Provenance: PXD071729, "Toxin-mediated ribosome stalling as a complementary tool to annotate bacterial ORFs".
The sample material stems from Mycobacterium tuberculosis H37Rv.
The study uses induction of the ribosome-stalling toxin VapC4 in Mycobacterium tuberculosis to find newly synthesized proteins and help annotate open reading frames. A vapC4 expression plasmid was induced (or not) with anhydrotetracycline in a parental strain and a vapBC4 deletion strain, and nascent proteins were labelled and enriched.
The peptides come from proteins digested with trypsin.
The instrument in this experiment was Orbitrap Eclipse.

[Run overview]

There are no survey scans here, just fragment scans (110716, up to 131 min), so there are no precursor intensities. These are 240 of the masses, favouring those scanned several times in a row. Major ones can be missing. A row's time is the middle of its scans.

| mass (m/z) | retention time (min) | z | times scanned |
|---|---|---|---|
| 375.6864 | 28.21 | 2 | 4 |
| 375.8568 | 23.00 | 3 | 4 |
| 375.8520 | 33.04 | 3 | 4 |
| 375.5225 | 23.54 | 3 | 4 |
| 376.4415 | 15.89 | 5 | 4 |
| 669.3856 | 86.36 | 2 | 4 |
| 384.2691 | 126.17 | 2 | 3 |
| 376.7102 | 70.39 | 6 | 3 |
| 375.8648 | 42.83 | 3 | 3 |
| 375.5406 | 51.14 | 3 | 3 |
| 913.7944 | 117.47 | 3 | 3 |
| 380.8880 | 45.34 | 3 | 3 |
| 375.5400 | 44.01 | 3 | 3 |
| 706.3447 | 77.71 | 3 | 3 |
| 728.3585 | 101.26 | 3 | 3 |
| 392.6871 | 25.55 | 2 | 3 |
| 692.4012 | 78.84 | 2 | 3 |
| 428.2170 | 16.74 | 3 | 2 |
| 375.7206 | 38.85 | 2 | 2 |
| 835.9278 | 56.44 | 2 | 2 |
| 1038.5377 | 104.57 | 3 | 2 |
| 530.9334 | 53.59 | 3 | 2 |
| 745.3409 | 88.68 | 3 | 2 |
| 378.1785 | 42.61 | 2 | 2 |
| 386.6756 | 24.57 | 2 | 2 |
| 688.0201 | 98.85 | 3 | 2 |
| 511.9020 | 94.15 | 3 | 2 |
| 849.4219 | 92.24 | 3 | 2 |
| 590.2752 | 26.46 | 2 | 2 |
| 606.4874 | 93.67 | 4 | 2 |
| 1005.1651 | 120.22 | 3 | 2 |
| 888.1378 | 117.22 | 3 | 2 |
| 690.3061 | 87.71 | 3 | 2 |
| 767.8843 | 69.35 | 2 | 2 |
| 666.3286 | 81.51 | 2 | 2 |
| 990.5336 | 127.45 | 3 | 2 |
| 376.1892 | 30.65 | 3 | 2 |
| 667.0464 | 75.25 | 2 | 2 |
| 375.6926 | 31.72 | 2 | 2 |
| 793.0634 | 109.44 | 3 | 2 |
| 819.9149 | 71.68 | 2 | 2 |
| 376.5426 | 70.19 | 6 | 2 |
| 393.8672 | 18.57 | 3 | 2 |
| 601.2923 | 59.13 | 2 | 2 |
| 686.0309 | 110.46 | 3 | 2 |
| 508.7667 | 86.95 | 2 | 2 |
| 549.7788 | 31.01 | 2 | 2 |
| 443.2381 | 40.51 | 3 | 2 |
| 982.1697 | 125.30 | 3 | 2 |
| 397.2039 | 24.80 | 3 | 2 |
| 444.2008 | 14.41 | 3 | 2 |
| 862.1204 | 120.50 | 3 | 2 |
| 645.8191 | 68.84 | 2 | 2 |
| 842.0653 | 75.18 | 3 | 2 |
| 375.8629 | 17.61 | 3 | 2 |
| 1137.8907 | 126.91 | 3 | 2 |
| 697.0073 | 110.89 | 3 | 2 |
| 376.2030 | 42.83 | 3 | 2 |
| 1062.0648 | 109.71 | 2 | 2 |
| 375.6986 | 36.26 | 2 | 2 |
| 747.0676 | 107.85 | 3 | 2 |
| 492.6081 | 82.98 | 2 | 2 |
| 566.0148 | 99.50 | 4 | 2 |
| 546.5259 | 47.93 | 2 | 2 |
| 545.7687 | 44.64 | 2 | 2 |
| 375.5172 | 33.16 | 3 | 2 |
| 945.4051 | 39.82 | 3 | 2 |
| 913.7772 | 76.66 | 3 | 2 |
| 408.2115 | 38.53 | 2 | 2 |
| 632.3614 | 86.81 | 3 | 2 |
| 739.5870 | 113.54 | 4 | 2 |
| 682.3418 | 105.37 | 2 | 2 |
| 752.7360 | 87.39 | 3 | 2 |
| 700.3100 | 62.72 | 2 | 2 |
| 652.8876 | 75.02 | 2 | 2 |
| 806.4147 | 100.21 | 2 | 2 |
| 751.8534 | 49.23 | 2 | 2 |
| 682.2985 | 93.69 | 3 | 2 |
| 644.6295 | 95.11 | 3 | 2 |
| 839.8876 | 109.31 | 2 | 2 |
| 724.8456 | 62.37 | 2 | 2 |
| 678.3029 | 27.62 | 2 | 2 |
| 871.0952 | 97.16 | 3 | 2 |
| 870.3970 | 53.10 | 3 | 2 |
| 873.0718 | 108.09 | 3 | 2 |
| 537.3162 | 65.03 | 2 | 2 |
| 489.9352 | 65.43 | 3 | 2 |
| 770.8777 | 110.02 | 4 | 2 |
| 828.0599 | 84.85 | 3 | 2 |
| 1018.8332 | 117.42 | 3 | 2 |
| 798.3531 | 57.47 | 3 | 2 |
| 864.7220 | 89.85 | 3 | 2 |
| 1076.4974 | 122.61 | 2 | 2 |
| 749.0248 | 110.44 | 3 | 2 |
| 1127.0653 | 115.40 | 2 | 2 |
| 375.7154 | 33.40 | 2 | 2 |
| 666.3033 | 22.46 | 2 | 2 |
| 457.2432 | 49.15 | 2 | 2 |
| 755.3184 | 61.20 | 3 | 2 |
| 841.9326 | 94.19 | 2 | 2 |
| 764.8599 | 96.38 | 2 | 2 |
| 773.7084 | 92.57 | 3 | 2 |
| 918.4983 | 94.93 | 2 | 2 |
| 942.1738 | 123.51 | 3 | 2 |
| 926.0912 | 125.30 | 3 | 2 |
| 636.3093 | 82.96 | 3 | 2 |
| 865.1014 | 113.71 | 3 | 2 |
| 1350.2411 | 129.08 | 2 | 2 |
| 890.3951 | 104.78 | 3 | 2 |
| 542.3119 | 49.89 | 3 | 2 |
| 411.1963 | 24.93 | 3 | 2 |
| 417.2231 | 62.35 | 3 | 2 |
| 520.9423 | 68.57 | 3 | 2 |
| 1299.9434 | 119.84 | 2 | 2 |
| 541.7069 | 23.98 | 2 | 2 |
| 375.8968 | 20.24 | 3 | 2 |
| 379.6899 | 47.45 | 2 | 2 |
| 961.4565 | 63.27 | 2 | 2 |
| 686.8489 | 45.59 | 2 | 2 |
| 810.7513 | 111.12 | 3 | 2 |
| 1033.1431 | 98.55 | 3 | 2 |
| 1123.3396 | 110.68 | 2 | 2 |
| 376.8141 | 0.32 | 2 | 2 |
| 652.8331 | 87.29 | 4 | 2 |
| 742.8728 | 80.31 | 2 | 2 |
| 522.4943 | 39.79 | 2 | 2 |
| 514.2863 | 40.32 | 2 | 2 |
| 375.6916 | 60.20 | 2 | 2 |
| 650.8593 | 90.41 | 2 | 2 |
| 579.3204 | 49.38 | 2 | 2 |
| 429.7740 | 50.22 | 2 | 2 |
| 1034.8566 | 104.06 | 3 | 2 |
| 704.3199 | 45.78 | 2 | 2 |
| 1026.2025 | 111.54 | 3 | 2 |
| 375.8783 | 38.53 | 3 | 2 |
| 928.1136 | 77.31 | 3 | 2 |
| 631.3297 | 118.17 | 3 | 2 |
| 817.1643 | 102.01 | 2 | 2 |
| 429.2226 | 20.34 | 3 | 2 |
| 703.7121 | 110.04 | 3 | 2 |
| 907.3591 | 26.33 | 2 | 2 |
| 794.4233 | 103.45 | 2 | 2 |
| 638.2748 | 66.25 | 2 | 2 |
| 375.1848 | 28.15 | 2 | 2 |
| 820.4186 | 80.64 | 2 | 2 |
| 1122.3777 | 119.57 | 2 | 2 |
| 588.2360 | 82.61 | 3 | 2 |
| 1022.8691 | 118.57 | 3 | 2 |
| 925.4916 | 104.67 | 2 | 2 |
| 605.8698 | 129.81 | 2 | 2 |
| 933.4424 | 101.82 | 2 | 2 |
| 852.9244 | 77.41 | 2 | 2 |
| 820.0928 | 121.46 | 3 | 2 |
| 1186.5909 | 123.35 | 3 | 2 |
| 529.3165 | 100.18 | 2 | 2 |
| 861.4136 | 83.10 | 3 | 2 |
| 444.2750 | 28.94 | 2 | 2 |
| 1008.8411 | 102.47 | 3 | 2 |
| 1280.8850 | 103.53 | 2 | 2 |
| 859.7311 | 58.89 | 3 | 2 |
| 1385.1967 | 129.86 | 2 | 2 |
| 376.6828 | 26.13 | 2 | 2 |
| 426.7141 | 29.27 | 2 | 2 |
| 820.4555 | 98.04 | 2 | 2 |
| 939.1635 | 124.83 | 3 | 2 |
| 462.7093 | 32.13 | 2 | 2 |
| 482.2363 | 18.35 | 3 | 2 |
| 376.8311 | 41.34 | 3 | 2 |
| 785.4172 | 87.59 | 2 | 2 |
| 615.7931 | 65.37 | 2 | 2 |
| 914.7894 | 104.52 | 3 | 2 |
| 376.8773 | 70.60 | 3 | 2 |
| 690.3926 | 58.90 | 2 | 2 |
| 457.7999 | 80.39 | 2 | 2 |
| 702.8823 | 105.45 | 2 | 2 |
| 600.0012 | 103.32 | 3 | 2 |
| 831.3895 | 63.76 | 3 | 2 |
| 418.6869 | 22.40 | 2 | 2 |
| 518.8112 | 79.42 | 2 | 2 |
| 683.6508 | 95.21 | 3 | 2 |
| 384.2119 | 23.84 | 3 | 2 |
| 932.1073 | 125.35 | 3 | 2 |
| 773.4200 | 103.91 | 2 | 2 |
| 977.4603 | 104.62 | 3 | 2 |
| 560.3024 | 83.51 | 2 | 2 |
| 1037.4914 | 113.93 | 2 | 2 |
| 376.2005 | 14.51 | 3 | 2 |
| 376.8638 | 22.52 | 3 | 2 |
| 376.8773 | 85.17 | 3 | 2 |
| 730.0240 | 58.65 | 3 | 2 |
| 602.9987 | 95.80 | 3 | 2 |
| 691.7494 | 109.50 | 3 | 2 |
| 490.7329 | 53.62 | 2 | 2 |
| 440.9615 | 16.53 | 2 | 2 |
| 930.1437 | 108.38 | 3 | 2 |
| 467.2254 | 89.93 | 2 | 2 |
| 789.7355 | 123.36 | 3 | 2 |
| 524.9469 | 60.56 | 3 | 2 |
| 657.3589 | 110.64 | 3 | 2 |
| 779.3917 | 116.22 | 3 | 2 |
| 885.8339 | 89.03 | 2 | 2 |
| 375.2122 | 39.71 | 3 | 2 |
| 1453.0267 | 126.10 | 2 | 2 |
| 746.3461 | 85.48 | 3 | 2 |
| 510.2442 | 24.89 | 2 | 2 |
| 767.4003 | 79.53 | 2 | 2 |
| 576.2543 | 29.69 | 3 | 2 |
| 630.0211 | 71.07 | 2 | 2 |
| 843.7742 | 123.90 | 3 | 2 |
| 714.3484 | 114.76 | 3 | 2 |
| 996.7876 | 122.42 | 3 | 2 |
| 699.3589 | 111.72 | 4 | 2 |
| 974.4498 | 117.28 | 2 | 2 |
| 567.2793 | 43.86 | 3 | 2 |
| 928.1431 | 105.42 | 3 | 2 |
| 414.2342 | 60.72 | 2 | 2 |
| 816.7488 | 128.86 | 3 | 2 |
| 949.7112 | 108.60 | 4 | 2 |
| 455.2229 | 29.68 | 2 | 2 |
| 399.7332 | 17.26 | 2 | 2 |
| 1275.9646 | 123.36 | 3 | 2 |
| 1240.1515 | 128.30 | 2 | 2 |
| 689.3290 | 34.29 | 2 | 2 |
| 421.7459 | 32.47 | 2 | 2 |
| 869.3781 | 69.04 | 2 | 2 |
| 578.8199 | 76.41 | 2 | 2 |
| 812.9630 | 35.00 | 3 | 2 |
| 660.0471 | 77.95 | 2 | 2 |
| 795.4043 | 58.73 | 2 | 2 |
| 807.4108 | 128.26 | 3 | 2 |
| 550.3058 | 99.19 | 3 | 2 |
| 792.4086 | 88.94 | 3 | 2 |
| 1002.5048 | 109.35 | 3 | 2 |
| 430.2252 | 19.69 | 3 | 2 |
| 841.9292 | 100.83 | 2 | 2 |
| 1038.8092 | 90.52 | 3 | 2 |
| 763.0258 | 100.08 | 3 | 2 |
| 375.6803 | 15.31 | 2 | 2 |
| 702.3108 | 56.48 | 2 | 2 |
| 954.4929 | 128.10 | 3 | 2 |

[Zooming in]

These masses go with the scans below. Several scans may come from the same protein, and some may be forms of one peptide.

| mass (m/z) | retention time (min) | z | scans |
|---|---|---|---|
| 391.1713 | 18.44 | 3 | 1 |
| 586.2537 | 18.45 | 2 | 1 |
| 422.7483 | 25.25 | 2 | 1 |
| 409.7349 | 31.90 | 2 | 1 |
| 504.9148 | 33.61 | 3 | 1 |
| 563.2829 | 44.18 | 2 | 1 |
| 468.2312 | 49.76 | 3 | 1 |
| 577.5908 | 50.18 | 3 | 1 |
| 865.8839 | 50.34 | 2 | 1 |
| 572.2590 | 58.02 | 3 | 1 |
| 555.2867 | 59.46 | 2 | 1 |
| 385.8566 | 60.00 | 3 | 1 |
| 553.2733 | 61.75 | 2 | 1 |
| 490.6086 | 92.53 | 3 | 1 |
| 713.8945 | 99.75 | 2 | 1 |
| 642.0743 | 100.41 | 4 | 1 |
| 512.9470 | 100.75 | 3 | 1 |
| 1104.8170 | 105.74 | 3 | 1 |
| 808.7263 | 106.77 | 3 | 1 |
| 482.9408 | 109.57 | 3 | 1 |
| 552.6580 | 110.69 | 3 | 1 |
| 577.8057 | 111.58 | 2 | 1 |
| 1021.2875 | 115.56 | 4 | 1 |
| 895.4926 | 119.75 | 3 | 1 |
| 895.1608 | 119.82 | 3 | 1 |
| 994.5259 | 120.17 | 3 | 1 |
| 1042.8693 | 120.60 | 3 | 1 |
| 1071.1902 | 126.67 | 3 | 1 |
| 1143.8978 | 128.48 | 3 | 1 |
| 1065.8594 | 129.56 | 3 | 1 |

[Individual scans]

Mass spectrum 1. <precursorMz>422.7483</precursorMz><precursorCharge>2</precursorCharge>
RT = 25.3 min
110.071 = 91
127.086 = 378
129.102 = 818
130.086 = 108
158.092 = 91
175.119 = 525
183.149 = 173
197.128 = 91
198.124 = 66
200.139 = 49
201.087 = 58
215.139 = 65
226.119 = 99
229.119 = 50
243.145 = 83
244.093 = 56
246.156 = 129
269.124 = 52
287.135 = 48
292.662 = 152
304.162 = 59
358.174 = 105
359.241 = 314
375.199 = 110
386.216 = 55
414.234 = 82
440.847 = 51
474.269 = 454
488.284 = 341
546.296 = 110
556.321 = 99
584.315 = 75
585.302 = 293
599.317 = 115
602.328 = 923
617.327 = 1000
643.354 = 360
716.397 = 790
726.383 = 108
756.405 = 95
Fragment matches:
175.12,y(1)+
304.16,y(2)+
375.20,y(3)+
488.28,y(4)+
617.33,y(5)+
716.40,y(6)+
158.09,y(1)-NH3+
287.14,y(2)-NH3+
358.17,y(3)-NH3+
599.32,y(5)-H2O+
414.23,precursor-NH3++
Matches:
1. KVEIAER	99%
From: Methionine synthase (metH, O33259)

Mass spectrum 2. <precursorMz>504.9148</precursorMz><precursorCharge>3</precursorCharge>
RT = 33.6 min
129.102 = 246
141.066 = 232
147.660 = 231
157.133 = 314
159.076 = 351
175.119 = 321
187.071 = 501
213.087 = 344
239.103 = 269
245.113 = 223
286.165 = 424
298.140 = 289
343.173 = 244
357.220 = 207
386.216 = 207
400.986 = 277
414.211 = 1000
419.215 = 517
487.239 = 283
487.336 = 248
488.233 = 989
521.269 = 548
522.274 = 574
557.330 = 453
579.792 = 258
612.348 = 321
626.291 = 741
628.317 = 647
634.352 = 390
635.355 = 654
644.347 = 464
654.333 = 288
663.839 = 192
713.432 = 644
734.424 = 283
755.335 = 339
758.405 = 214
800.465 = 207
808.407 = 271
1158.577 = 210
Fragment matches: -
Matches: unidentified

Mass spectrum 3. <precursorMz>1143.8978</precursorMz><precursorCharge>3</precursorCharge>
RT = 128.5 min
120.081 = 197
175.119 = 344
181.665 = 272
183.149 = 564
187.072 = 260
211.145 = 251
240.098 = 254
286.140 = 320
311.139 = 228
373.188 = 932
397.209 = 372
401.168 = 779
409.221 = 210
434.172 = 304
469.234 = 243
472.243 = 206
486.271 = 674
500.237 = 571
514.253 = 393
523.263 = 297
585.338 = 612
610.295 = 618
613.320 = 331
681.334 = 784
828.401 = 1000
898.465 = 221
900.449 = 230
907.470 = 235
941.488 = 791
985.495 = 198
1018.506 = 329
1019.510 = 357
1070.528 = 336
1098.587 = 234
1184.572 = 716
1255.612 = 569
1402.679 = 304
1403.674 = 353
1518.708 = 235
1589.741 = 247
Fragment matches:
175.12,y(1)+
409.22,y(3)+
523.26,y(4)+
610.30,y(5)+
681.33,y(6)+
828.40,y(7)+
941.49,y(8)+
1070.53,y(9)+
1184.57,y(10)+
1255.61,y(11)+
1402.68,y(12)+
187.07,b(2)+
286.14,b(3)+
401.17,b(4)+
500.24,b(5)+
613.32,b(6)+
985.50,b(9)+
1098.59,b(10)+
472.24,a(5)+
183.15,internal-LP-CO
211.15,internal-LP
373.19,internal-PFQ
397.21,internal-PIAD
434.17,internal-TM[Oxidation]GQ
486.27,internal-LPFQ
585.34,internal-PFQLV
120.08,imm F
1403.67,y(12)+ 13C
Matches:
1. GEVDVLPFQLVTM[Oxidation]GQPIADFANELFASNAYR selected as M+1	90%
2. GEVDVLPFQLVTM[Oxidation]GQ[Deamidated]PIADFANELFASNAYR	5%
Deamidation and a 13C precursor both add about 1 Da.
From: Methionine synthase (metH, O33259)

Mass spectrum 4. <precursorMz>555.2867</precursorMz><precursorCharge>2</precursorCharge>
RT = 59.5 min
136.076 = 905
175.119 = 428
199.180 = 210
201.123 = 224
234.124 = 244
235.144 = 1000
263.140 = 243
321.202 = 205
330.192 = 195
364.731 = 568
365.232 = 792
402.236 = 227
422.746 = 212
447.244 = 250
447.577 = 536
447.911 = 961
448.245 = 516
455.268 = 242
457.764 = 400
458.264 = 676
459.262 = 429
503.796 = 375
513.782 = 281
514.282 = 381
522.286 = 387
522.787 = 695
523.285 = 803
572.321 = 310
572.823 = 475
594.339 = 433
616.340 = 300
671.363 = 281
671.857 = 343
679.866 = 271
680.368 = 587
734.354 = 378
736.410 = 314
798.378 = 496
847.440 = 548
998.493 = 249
Fragment matches:
402.24,y(4)+
459.26,y(5)+
734.35,y(8)+
847.44,y(9)+
263.14,b(2)+
235.14,a(2)+
136.08,imm Y
Matches:
1. YVLGSMGPGTK	90%
From: Methionine synthase (metH, O33259)

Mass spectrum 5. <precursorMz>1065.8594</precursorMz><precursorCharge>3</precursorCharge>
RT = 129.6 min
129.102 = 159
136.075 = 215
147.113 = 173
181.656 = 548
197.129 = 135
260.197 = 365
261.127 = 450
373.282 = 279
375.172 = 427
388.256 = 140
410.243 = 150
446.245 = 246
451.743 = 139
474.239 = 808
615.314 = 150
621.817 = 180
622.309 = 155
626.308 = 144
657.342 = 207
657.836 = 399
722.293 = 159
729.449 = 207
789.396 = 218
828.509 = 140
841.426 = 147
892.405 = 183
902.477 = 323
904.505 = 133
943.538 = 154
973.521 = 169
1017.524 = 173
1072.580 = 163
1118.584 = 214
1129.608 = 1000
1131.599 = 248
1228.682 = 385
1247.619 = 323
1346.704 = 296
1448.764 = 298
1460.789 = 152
Fragment matches:
147.11,y(1)+
260.20,y(2)+
388.26,y(3)+
729.45,y(6)+
1017.52,y(8)+
1118.58,y(9)+
1247.62,y(10)+
1346.70,y(11)+
722.29,b(7)+
892.41,b(9)+
129.10,y(1)-H2O+
615.31,y(10)-H2O++
136.08,imm Y
Matches:
1. DAYTEAALGMLDGGADAILVETC[Carbamidomethyl]QDLLQLK selected as M+1	90%
From: Methionine synthase (metH, O33259)

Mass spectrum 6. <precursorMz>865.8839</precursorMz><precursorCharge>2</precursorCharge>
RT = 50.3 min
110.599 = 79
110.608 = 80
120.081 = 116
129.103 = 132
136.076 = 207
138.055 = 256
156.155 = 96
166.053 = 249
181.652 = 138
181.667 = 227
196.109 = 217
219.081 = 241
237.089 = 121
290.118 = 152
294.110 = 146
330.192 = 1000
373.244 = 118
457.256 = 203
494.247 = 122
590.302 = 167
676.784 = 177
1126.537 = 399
Fragment matches:
1126.54,y(9)+
219.08,b(2)+
290.12,b(3)+
129.10,y(1)-H2O+
120.08,imm F
136.08,imm Y
Matches:
1. AM[Oxidation]AAEDPEAKEDYFK	60%
2. something else	40%
From: Methionine synthase (metH, O33259), if the peptide is right

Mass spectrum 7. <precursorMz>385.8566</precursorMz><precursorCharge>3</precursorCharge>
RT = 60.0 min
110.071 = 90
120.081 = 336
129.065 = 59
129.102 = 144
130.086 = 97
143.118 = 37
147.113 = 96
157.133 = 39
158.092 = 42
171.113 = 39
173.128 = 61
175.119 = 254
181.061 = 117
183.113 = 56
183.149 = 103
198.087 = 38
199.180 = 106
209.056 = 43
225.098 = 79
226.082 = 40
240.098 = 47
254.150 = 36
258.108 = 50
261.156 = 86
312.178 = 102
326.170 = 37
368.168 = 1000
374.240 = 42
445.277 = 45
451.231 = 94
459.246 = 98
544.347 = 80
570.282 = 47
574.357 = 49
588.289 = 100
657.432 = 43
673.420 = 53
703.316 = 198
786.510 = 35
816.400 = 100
Fragment matches:
175.12,y(1)+
312.18,y(2)+
459.25,y(3)+
588.29,y(4)+
703.32,y(5)+
816.40,y(6)+
158.09,y(1)-NH3+
570.28,y(4)-H2O+
225.10,b(2)-H2O+
226.08,b(2)-NH3+
326.17,internal-PLD
110.07,imm H
120.08,imm F
Matches:
1. QNPLDEFHR	99%
From: Protein translocase subunit SecA 2 (secA2, P9WGP3)

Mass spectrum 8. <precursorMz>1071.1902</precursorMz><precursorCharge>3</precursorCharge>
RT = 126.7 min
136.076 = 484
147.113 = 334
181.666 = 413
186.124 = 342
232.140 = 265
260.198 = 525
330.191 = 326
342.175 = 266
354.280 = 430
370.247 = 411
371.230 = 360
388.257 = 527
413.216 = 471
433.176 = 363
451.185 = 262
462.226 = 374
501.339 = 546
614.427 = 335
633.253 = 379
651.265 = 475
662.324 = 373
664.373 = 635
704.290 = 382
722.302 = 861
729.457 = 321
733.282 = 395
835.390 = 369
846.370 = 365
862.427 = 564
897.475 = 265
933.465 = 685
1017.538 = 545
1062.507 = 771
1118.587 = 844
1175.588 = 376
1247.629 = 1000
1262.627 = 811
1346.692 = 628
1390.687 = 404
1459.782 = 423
Fragment matches:
147.11,y(1)+
260.20,y(2)+
388.26,y(3)+
501.34,y(4)+
614.43,y(5)+
729.46,y(6)+
1017.54,y(8)+
1118.59,y(9)+
1247.63,y(10)+
1346.69,y(11)+
1459.78,y(12)+
451.19,b(4)+
651.27,b(6)+
722.30,b(7)+
835.39,b(8)+
370.25,y(3)-H2O+
371.23,y(3)-NH3+
433.18,b(4)-H2O+
633.25,b(6)-H2O+
704.29,b(7)-H2O+
136.08,imm Y
Matches:
1. DAYTEAALGM[Oxidation]LDGGADAILVETC[Carbamidomethyl]QDLLQLK selected as M+1	99%
From: Methionine synthase (metH, O33259)

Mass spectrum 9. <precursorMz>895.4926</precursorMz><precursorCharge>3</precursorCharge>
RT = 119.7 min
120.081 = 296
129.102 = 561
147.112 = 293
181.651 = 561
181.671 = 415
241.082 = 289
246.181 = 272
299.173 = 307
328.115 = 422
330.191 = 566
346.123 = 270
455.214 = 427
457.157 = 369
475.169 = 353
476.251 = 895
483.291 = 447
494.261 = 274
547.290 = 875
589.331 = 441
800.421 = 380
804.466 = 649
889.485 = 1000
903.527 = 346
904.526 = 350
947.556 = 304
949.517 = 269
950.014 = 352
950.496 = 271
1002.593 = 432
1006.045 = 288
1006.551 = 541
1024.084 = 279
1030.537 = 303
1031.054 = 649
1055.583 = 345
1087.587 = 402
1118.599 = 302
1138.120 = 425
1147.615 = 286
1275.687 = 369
Fragment matches:
147.11,y(1)+
246.18,y(2)+
804.47,y(8)+
903.53,y(9)+
1002.59,y(10)+
1275.69,y(13)+
1030.54,y(20)++
129.10,y(1)-H2O+
494.26,b(5)-NH3+
947.56,b(9)-H2O+
1147.62,b(11)-H2O+
889.49,precursor-NH3+++
904.53,y(9)+ 13C
Matches:
1. QPIATILEVAEDKSADVVGMSGLLVK selected as M+1	90%
From: Methionine synthase (metH, O33259)

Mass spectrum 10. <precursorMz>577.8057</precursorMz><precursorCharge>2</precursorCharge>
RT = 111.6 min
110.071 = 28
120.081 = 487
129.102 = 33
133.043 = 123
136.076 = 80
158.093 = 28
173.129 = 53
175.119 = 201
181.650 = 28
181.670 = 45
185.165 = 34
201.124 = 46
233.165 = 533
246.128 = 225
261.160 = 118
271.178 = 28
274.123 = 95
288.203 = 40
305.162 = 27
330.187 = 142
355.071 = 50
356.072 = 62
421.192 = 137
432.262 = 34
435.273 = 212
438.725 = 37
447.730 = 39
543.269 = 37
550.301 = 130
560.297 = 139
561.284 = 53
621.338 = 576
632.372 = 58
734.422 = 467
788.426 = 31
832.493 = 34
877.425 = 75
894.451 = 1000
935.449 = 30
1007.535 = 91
Fragment matches:
175.12,y(1)+
288.20,y(2)+
435.27,y(3)+
550.30,y(4)+
621.34,y(5)+
734.42,y(6)+
894.45,y(7)+
447.73,y(7)++
1007.54,y(8)+
261.16,b(2)+
421.19,b(3)+
158.09,y(1)-NH3+
271.18,y(2)-NH3+
877.43,y(7)-NH3+
438.73,y(7)-H2O++
233.17,a(2)+
246.13,internal-LC[Carbamidomethyl]-CO
274.12,internal-LC[Carbamidomethyl]
120.08,imm F
133.04,imm C(cam)
Matches:
1. FLC[Carbamidomethyl]IADFIR	99%
From: Methionine synthase (metH, O33259)

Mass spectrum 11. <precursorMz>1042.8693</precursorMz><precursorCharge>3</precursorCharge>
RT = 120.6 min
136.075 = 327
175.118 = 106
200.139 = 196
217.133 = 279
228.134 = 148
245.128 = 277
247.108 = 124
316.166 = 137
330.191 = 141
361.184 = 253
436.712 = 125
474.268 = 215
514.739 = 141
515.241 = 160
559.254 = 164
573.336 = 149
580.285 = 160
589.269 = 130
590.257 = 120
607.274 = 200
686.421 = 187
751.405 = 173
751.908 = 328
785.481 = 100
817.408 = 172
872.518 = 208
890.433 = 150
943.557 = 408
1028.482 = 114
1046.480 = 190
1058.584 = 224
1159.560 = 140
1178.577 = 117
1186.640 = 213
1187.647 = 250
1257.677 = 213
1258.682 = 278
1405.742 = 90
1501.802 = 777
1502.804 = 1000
Fragment matches:
175.12,y(1)+
361.18,y(3)+
474.27,y(4)+
573.34,y(5)+
686.42,y(6)+
785.48,y(7)+
872.52,y(8)+
943.56,y(9)+
1058.58,y(10)+
1186.64,y(11)+
1257.68,y(12)+
1501.80,y(14)+
751.41,y(14)++
228.13,b(2)+
607.27,b(5)+
890.43,b(8)+
589.27,b(5)-H2O+
1046.48,b(10)-H2O+
1159.56,b(11)-H2O+
200.14,a(2)+
217.13,internal-PF-CO
245.13,internal-PF
316.17,internal-PFA
559.25,internal-PFAQD
136.08,imm Y
1187.65,y(11)+ 13C
1258.68,y(12)+ 13C
1502.80,y(14)+ 13C
Matches:
1. QVSYEPSVSSLYTAIPFAQDASVLVIGER	99%
From: Methionine synthase (metH, O33259)

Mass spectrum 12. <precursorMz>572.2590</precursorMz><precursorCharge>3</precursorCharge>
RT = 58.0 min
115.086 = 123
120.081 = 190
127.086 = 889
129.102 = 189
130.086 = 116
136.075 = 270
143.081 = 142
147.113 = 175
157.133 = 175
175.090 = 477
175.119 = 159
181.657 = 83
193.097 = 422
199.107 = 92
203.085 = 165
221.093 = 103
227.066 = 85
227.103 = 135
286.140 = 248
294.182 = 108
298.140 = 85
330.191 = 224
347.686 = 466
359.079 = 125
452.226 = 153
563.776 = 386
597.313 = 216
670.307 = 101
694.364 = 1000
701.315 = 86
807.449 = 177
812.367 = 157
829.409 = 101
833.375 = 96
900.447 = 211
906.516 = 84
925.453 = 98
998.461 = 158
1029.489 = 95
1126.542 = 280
Fragment matches:
147.11,y(1)+
294.18,y(2)+
701.32,y(5)+
829.41,y(6)+
900.45,y(7)+
1029.49,y(8)+
1126.54,y(9)+
563.78,y(9)++
203.09,b(2)+
129.10,y(1)-H2O+
130.09,y(1)-NH3+
175.09,a(2)+
298.14,internal-PEA
670.31,internal-PEAKED
120.08,imm F
136.08,imm Y
Matches:
1. AMAAEDPEAKEDYFK	99%
From: Methionine synthase (metH, O33259)

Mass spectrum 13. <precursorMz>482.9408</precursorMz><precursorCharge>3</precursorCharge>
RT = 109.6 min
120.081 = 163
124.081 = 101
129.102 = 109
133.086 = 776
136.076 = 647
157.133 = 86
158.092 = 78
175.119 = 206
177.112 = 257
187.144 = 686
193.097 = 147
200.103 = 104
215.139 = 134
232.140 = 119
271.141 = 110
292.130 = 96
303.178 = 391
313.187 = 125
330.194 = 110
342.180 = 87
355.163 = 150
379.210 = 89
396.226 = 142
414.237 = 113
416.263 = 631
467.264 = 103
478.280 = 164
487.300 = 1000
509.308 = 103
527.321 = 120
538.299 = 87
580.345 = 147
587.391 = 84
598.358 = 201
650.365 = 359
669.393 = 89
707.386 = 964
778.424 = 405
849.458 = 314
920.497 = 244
Fragment matches:
175.12,y(1)+
232.14,y(2)+
303.18,y(3)+
416.26,y(4)+
487.30,y(5)+
650.37,y(6)+
707.39,y(7)+
778.42,y(8)+
849.46,y(9)+
920.50,y(10)+
215.14,b(2)+
414.24,b(5)+
527.32,b(6)+
598.36,b(7)+
669.39,b(8)+
158.09,y(1)-NH3+
396.23,b(5)-H2O+
509.31,b(6)-H2O+
580.35,b(7)-H2O+
187.14,a(2)+
200.10,internal-AGA
271.14,internal-AAAG
292.13,internal-AGY
313.19,internal-LAGA
136.08,imm Y
Matches:
1. TLAGAIAAAGYALAGR	99%
From: Protein translocase subunit SecA 2 (secA2, P9WGP3)

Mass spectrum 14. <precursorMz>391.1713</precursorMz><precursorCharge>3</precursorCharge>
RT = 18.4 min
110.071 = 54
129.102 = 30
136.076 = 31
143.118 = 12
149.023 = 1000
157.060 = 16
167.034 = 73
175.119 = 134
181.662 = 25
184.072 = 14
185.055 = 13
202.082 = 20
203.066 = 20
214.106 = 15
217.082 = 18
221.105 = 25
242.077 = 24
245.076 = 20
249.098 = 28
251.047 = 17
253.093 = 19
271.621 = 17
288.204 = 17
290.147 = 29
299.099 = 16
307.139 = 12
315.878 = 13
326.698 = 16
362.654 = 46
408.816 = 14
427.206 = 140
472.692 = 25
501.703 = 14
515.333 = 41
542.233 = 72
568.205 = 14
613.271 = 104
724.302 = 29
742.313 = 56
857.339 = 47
Fragment matches:
175.12,y(1)+
290.15,y(2)+
427.21,y(3)+
214.11,y(3)++
542.23,y(4)+
271.62,y(4)++
613.27,y(5)+
307.14,y(5)++
742.31,y(6)+
857.34,y(7)+
472.69,y(8)++
724.30,y(6)-H2O+
362.65,y(6)-H2O++
143.12,a(2)+
184.07,internal-GGS-H2O
202.08,internal-GGS
110.07,imm H
Matches:
1. LGGSDEADHDR	99%
From: Protein translocase subunit SecA 2 (secA2, P9WGP3)

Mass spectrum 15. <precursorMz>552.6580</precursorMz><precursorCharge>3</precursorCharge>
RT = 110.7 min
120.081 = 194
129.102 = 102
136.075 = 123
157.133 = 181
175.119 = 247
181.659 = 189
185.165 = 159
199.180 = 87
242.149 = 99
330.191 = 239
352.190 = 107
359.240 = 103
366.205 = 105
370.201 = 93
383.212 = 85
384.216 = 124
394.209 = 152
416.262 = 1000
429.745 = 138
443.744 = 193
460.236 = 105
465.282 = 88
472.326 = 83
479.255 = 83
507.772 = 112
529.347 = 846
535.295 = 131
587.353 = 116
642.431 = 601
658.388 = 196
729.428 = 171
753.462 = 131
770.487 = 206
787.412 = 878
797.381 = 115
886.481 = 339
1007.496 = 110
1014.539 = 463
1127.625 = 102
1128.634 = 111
Fragment matches:
175.12,y(1)+
359.24,y(3)+
416.26,y(4)+
529.35,y(5)+
642.43,y(6)+
770.49,y(7)+
787.41,b(7)+
394.21,b(7)++
886.48,b(8)+
443.74,b(8)++
1014.54,b(9)+
507.77,b(9)++
1127.63,b(10)+
753.46,y(7)-NH3+
242.15,internal-QL
120.08,imm F
1128.63,b(10)+ 13C
Matches:
1. TGLRPFDVQLLGALR	99%
From: Protein translocase subunit SecA 2 (secA2, P9WGP3)

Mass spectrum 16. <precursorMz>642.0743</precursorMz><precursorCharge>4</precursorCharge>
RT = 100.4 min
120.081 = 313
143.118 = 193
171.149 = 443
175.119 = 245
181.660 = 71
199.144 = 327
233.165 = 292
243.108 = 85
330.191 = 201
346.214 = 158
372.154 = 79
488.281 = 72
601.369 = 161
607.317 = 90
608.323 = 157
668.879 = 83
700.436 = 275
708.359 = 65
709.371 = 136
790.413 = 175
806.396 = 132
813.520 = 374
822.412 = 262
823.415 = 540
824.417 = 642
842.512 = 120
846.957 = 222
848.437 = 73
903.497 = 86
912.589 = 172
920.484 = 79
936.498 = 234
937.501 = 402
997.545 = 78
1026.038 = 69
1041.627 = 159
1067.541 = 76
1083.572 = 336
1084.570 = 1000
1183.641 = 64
Fragment matches:
175.12,y(1)+
790.41,y(13)++
846.96,y(14)++
903.50,y(15)++
143.12,a(2)+
Matches:
1. GLEGC[Carbamidomethyl]NEILNETRPDVLETIHR	60%
2. something else	40%
From: Methionine synthase (metH, O33259), if the peptide is right
Probable co-eluting peptide: NGAEVLVLDVVR, charge 2, m/z 642.37; its peaks: b(3)+ 243.11, b(4)+ 372.15, y(4)+ 488.28, y(5)+ 601.37, y(6)+ 700.44, y(7)+ 813.52, y(8)+ 912.59, y(9)+ 1041.63

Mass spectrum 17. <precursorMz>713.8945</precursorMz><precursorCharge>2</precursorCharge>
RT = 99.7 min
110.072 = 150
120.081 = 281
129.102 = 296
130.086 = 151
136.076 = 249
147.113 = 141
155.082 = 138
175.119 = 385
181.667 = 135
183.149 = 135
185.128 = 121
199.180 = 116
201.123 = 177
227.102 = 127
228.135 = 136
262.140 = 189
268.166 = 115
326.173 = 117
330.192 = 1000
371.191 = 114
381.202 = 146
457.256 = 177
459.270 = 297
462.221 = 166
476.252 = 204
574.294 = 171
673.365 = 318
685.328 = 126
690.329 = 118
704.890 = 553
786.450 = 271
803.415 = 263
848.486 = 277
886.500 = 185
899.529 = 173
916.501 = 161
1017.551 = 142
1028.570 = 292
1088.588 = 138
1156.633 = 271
Fragment matches:
147.11,y(1)+
262.14,y(2)+
462.22,y(4)+
690.33,y(6)+
803.42,y(7)+
916.50,y(8)+
1017.55,y(9)+
1088.59,y(10)+
129.10,y(1)-H2O+
130.09,y(1)-NH3+
848.49,b(8)-H2O+
704.89,precursor-H2O++
Matches:
1. QPIATILEVAEDK	99%
From: Methionine synthase (metH, O33259)

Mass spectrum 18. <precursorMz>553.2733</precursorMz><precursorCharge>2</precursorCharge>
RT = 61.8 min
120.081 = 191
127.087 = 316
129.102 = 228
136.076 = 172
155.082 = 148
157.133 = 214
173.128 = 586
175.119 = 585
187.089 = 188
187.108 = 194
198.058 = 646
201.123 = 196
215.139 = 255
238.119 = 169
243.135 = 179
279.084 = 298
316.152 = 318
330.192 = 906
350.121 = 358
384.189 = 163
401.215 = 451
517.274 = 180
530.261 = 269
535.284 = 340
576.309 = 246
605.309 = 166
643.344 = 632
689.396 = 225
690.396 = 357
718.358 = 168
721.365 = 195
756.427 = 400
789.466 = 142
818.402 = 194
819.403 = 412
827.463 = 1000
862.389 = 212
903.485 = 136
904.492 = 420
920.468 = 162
Fragment matches:
175.12,y(1)+
401.22,y(3)+
530.26,y(4)+
643.34,y(5)+
756.43,y(6)+
827.46,y(7)+
279.08,b(2)+
350.12,b(3)+
384.19,y(3)-NH3+
Matches:
1. M[Oxidation]MALLEPER	70%
2. MM[Oxidation]ALLEPER	30%
The doubt is over which residue is modified.
From: Methionine synthase (metH, O33259)

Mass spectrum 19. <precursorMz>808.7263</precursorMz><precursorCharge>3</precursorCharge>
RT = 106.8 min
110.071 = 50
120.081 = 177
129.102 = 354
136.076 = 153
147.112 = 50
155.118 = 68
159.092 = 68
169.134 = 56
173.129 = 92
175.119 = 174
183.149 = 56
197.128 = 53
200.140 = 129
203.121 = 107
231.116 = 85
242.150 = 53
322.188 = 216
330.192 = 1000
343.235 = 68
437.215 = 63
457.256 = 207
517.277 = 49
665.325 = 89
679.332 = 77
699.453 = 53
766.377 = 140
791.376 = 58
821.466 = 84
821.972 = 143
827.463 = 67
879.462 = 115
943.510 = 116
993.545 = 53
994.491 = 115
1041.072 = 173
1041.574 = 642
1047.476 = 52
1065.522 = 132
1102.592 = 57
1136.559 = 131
Fragment matches:
175.12,y(1)+
322.19,y(2)+
437.22,y(3)+
665.33,y(5)+
766.38,y(6)+
879.46,y(7)+
994.49,y(8)+
1065.52,y(9)+
1136.56,y(10)+
231.12,b(2)+
203.12,a(2)+
120.08,imm F
Matches:
1. VMVGDGAMGTQLQAADLTLDDFR	99%
From: Methionine synthase (metH, O33259)

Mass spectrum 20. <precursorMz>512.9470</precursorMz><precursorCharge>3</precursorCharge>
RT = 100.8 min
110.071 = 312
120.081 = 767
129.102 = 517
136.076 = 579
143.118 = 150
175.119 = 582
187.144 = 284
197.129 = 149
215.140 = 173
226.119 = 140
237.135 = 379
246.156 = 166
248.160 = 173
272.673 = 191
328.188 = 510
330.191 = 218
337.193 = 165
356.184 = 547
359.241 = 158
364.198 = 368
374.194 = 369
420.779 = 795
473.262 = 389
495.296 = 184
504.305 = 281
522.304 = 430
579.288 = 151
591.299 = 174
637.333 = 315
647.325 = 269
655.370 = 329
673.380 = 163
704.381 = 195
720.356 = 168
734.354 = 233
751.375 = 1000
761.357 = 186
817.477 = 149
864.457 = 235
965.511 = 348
Fragment matches:
175.12,y(1)+
246.16,y(2)+
359.24,y(3)+
522.30,y(4)+
637.33,y(5)+
751.38,y(6)+
864.46,y(7)+
965.51,y(8)+
237.14,b(2)+
374.19,b(3)+
473.26,b(4)+
673.38,b(6)+
337.19,b(6)++
734.35,y(6)-NH3+
356.18,b(3)-H2O+
655.37,b(6)-H2O+
328.19,b(6)-H2O++
187.14,internal-TI-CO
197.13,internal-TI-H2O
215.14,internal-TI
110.07,imm H
136.08,imm Y
Matches:
1. HVHVVTINDYLAR	99%
From: Protein translocase subunit SecA 2 (secA2, P9WGP3)

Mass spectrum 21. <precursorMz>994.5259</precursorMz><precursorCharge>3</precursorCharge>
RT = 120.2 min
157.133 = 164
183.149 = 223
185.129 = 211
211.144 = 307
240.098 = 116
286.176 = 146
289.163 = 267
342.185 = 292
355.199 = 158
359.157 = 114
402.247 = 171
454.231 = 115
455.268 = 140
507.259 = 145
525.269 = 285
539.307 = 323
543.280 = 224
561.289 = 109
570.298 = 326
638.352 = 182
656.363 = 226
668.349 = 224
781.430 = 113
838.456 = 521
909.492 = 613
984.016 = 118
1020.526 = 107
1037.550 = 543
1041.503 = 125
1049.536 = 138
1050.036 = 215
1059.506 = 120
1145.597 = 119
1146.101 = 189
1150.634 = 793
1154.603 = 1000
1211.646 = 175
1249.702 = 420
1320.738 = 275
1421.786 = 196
Fragment matches:
289.16,y(3)+
402.25,y(4)+
539.31,y(5)+
668.35,y(6)+
781.43,y(7)+
838.46,y(8)+
909.49,y(9)+
1037.55,y(10)+
1150.63,y(11)+
1249.70,y(12)+
1320.74,y(13)+
1421.79,y(14)+
984.02,y(19)++
1049.54,y(20)++
1154.60,y(22)++
185.13,b(2)+
286.18,b(3)+
561.29,b(6)+
1020.53,y(10)-NH3+
1145.60,y(22)-H2O++
1146.10,y(22)-NH3++
355.20,b(4)-H2O+
543.28,b(6)-H2O+
656.36,b(7)-H2O+
157.13,a(2)+
183.15,internal-LP-CO
211.14,internal-LP
342.19,internal-PIM
455.27,internal-LPIM
570.30,internal-PIMLD
1050.04,y(20)++ 13C
Matches:
1. LATSSTLPIMLDSTETAVLQAGLEHLGGR	99%
From: Methionine synthase (metH, O33259)

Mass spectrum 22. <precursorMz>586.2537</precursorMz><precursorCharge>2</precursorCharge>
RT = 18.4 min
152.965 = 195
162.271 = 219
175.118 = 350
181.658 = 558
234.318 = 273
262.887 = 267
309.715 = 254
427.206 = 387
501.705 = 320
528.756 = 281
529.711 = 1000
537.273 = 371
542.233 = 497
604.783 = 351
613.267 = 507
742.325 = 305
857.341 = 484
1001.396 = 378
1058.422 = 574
Same neutral mass as scan 14, at another charge and at about the same time. Recurring here: that scan's y(1)+, y(3)+, y(4)+, y(5)+ and y(7)+.
Fragment matches:
175.12,y(1)+
427.21,y(3)+
542.23,y(4)+
613.27,y(5)+
857.34,y(7)+
1001.40,y(9)+
1058.42,y(10)+
529.71,y(10)++
Matches:
1. LGGSDEADHDR	99%
From: Protein translocase subunit SecA 2 (secA2, P9WGP3)

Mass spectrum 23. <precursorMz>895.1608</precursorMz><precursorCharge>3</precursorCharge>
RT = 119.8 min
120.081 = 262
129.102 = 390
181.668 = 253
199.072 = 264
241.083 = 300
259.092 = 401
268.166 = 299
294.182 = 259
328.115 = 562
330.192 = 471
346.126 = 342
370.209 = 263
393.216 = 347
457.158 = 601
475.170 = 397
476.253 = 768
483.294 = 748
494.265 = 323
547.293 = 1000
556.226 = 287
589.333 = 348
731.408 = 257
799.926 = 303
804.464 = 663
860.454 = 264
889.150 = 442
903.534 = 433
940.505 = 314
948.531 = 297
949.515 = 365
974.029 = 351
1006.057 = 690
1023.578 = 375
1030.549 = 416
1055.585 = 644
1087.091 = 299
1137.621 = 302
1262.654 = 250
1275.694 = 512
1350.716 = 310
Fragment matches:
804.46,y(8)+
903.53,y(9)+
1275.69,y(13)+
1030.55,y(20)++
1087.09,y(21)++
1137.62,y(22)++
940.51,b(18)++
129.10,y(1)-H2O+
393.22,b(4)-NH3+
494.27,b(5)-NH3+
948.53,b(9)-NH3+
1262.65,b(12)-H2O+
889.15,precursor-H2O+++
Matches:
1. QPIATILEVAEDKSADVVGMSGLLVK	60%
2. something else	40%
From: Methionine synthase (metH, O33259), if the peptide is right
Probable co-eluting peptide: ESEEVVLNALALMELTHAALPGM[Oxidation]VK, charge 3, m/z 894.47; its peaks: b(3)+ 346.13, b(4)+ 475.17, y(5)+ 547.29, y(7)+ 731.41

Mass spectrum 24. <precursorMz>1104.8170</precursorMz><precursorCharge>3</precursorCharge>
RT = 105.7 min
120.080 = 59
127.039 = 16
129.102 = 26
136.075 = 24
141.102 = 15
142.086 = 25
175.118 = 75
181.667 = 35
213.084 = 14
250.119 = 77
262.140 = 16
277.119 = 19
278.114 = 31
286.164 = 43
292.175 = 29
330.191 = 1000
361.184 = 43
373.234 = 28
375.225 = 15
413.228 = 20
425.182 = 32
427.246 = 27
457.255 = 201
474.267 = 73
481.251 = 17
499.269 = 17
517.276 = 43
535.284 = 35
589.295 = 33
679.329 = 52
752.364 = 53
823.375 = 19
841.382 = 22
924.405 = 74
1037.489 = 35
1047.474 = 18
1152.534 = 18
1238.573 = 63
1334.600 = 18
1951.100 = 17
Fragment matches:
175.12,y(1)+
361.18,y(3)+
474.27,y(4)+
589.30,y(5)+
752.36,y(6)+
924.41,y(8)+
1037.49,y(9)+
1238.57,y(11)+
278.11,b(2)+
425.18,b(3)+
250.12,a(2)+
120.08,imm F
136.08,imm Y
Matches:
1. NYFEAGADAVETNTFGC[Carbamidomethyl]NLSNLGDYDIADR	90%
From: Methionine synthase (metH, O33259)

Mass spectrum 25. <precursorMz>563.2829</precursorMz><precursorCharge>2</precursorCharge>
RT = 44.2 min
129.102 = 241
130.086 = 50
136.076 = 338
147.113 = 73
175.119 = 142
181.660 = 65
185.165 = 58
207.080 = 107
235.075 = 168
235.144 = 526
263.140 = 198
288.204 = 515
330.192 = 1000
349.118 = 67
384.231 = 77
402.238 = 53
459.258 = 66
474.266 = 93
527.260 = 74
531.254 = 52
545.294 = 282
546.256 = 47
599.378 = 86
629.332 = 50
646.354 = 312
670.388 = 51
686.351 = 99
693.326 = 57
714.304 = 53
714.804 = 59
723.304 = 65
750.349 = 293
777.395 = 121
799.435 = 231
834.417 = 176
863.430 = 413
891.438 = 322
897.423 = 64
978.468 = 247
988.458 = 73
Relative to scan 4, this peptide measures about 15.99 Da heavier. The peaks in common include scan 4's b(2)+, y(4)+ and y(5)+. Shifted by that mass: scan 4's y(8)+ to 750.35, y(9)+ to 863.43.
Fragment matches:
147.11,y(1)+
402.24,y(4)+
459.26,y(5)+
693.33,y(7)+
750.35,y(8)+
863.43,y(9)+
263.14,b(2)+
129.10,y(1)-H2O+
130.09,y(1)-NH3+
629.33,y(7)-CH4SO+
686.35,y(8)-CH4SO+
799.44,y(9)-CH4SO+
235.14,a(2)+
136.08,imm Y
Matches:
1. YVLGSM[Oxidation]GPGTK	99%
From: Methionine synthase (metH, O33259)
Probable co-eluting peptide: M[Oxidation]SGGMTAADLR, charge 2, m/z 563.26; its peaks: y(1)+ 175.12, b(2)+ 235.08, y(2)+ 288.20, b(4)+ 349.12, y(4)+ 474.27, y(6)+ 646.35, y(7)+ 777.40, y(8)+ 834.42, y(9)+ 891.44, y(10)+ 978.47

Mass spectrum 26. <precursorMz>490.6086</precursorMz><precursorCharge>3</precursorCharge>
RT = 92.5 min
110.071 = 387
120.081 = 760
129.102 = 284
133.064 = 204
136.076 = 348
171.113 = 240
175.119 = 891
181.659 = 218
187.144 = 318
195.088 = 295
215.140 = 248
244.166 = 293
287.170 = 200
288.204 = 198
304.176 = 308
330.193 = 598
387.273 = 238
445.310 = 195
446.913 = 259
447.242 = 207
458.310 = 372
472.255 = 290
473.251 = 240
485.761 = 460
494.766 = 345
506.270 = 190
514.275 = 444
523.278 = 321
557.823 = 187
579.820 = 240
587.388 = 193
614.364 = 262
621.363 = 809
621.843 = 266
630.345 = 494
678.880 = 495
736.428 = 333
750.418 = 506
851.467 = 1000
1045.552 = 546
Fragment matches:
175.12,y(1)+
288.20,y(2)+
387.27,y(3)+
458.31,y(4)+
750.42,y(6)+
851.47,y(7)+
494.77,y(8)++
1045.55,y(9)+
523.28,y(9)++
579.82,y(10)++
630.35,y(11)++
485.76,y(8)-H2O++
514.28,y(9)-H2O++
171.11,internal-LG
187.14,internal-TL-CO
195.09,internal-GH
215.14,internal-TL
110.07,imm H
136.08,imm Y
Matches:
1. LPTLGHTEYAVIR	99%
From: Methionine synthase (metH, O33259)

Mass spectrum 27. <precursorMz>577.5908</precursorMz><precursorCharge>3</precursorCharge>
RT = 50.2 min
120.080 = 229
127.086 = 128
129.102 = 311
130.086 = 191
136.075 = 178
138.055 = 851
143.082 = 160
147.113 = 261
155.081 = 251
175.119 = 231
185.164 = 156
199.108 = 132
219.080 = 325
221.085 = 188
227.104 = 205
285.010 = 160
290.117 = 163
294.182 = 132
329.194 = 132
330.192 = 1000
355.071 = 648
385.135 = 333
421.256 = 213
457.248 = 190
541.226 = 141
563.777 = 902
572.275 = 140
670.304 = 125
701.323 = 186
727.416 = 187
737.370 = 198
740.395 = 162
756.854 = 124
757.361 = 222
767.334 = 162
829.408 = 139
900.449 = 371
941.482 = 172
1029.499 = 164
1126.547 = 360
Compared with scan 12, the neutral mass is about 16.00 Da heavier. The peaks in common include that scan's y(1)+, y(2)+, y(5)+, y(6)+, y(7)+, y(8)+, y(9)+ and y(9)++. Moved by the same mass: scan 12's b(2)+ to 219.08.
Fragment matches:
147.11,y(1)+
294.18,y(2)+
457.25,y(3)+
572.28,y(4)+
701.32,y(5)+
829.41,y(6)+
900.45,y(7)+
1029.50,y(8)+
1126.55,y(9)+
563.78,y(9)++
756.85,y(13)++
219.08,b(2)+
290.12,b(3)+
129.10,y(1)-H2O+
130.09,y(1)-NH3+
155.08,b(2)-CH4SO+
541.23,b(6)-CH4SO+
670.30,internal-PEAKED
120.08,imm F
136.08,imm Y
757.36,y(13)++ 13C
Matches:
1. AM[Oxidation]AAEDPEAKEDYFK	99%
From: Methionine synthase (metH, O33259)

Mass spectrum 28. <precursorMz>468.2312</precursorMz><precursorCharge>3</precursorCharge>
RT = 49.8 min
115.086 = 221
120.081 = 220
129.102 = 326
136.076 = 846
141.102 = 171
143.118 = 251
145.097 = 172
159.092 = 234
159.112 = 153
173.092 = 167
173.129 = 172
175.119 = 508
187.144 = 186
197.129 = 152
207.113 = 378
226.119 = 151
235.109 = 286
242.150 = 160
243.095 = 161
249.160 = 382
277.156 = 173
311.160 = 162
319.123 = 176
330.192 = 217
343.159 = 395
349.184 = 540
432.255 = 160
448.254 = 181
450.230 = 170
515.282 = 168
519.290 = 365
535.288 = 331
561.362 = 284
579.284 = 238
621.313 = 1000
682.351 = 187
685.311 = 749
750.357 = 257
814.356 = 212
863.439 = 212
Fragment matches:
175.12,y(1)+
685.31,y(5)+
343.16,y(5)++
814.36,y(6)+
242.15,b(3)+
621.31,y(5)-CH4SO+
311.16,y(5)-CH4SO++
750.36,y(6)-CH4SO+
863.44,y(7)-CH4SO+
115.09,a(2)+
136.08,imm Y
Matches:
1. AAVAYLEPHM[Oxidation]ER	90%
From: Methionine synthase (metH, O33259)

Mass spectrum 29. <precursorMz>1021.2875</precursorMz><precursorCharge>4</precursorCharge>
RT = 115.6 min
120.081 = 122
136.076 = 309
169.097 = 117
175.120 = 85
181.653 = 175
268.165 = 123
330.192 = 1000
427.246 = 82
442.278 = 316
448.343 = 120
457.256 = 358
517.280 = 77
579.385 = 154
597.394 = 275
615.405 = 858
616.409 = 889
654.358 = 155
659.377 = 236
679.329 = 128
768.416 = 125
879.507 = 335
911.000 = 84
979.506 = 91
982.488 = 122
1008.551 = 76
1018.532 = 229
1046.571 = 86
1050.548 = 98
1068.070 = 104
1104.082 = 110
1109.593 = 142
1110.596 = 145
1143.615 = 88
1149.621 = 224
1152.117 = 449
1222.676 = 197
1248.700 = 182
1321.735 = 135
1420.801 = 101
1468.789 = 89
Fragment matches:
175.12,y(1)+
442.28,y(4)+
654.36,y(6)+
879.51,y(8)+
1008.55,y(9)+
1109.59,y(10)+
1222.68,y(11)+
1321.74,y(12)+
1420.80,y(13)+
1018.53,y(19)++
1068.07,y(20)++
1152.12,y(22)++
768.42,y(22)+++
979.51,b(10)+
1050.55,b(11)+
1149.62,b(12)+
1248.70,b(13)+
1468.79,b(15)+
1143.62,y(22)-NH3++
169.10,internal-PA
268.17,internal-PAV
120.08,imm F
136.08,imm Y
1110.60,y(10)+ 13C
Matches:
1. LSTDGILAHAAVVYGYFPAVSEGNDIVVLTEPKPDAPVR selected as M+1	90%
From: Methionine synthase (metH, O33259)

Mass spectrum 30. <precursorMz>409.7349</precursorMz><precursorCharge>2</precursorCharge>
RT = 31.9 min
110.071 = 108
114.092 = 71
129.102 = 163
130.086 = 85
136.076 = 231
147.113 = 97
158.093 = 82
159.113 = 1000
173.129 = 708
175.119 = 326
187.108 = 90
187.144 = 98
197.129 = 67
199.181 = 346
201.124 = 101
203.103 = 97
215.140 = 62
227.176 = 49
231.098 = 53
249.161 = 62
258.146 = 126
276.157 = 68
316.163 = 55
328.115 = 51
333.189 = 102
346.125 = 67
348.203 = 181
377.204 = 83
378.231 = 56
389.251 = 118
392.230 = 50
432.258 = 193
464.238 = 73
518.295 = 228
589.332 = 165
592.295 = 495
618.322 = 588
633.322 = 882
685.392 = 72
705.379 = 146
Fragment matches:
147.11,y(1)+
276.16,y(2)+
377.20,y(3)+
464.24,y(4)+
592.30,y(6)+
705.38,y(7)+
227.18,b(2)+
129.10,y(1)-H2O+
130.09,y(1)-NH3+
258.15,y(2)-H2O+
199.18,a(2)+
Matches:
1. LLGASTEK	99%
From: Protein translocase subunit SecA 2 (secA2, P9WGP3)

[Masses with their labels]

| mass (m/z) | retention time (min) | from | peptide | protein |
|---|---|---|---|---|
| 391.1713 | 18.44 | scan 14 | LGGSDEADHDR | secA2 |
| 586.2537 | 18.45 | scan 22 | LGGSDEADHDR | secA2 |
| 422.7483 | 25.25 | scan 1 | KVEIAER | metH |
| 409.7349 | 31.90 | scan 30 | LLGASTEK | secA2 |
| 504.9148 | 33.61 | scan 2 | unknown | - |
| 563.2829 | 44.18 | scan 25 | YVLGSM[Oxidation]GPGTK | metH |
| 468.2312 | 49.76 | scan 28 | AAVAYLEPHM[Oxidation]ER | metH |
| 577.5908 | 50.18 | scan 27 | AM[Oxidation]AAEDPEAKEDYFK | metH |
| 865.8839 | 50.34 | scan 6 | AM[Oxidation]AAEDPEAKEDYFK (uncertain) | metH, if the peptide is right |
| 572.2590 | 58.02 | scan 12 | AMAAEDPEAKEDYFK | metH |
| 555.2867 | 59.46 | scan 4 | YVLGSMGPGTK | metH |
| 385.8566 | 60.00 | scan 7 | QNPLDEFHR | secA2 |
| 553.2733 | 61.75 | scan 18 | M[Oxidation]MALLEPER (site uncertain) | metH |
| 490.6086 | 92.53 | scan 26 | LPTLGHTEYAVIR | metH |
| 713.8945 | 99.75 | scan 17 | QPIATILEVAEDK | metH |
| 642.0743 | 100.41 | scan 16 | GLEGC[Carbamidomethyl]NEILNETRPDVLETIHR (uncertain) | metH, if the peptide is right |
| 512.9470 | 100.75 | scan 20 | HVHVVTINDYLAR | secA2 |
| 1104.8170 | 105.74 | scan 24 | NYFEAGADAVETNTFGC[Carbamidomethyl]NLSNLGDYDIADR | metH |
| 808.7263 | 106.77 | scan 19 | VMVGDGAMGTQLQAADLTLDDFR | metH |
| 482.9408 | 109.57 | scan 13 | TLAGAIAAAGYALAGR | secA2 |
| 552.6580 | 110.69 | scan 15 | TGLRPFDVQLLGALR | secA2 |
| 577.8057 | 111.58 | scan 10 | FLC[Carbamidomethyl]IADFIR | metH |
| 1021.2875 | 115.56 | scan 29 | LSTDGILAHAAVVYGYFPAVSEGNDIVVLTEPKPDAPVR selected as M+1 | metH |
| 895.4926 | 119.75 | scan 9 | QPIATILEVAEDKSADVVGMSGLLVK selected as M+1 | metH |
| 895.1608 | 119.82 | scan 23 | QPIATILEVAEDKSADVVGMSGLLVK (uncertain) | metH, if the peptide is right |
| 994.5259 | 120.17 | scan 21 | LATSSTLPIMLDSTETAVLQAGLEHLGGR | metH |
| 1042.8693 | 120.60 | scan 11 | QVSYEPSVSSLYTAIPFAQDASVLVIGER | metH |
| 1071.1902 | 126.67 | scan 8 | DAYTEAALGM[Oxidation]LDGGADAILVETC[Carbamidomethyl]QDLLQLK selected as M+1 | metH |
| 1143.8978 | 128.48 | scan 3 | GEVDVLPFQLVTM[Oxidation]GQPIADFANELFASNAYR selected as M+1 | metH |
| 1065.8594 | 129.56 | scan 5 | DAYTEAALGMLDGGADAILVETC[Carbamidomethyl]QDLLQLK selected as M+1 | metH |

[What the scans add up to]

- Scans 1, 3, 4, 5, 8, 9, 10, 11, 12, 17, 18, 19, 21, 24, 25, 26, 27, 28 and 29: 16 peptides of Methionine synthase (metH, O33259). These scans cover residues 21-43, 66-95, 122-175, 321-349, 407-435, 484-490, 711-722, 767-792, 981-1019, 1032-1040, 1049-1079, 1114-1128 and 1152-1160 of its 1192 residues. Scans 6, 16 and 23 may belong here too.
- Scans 7, 13, 14, 15, 20, 22 and 30: 6 peptides of Protein translocase subunit SecA 2 (secA2, P9WGP3). These scans cover residues 49-56, 116-130, 146-174, 538-548 and 731-739 of its 808 residues.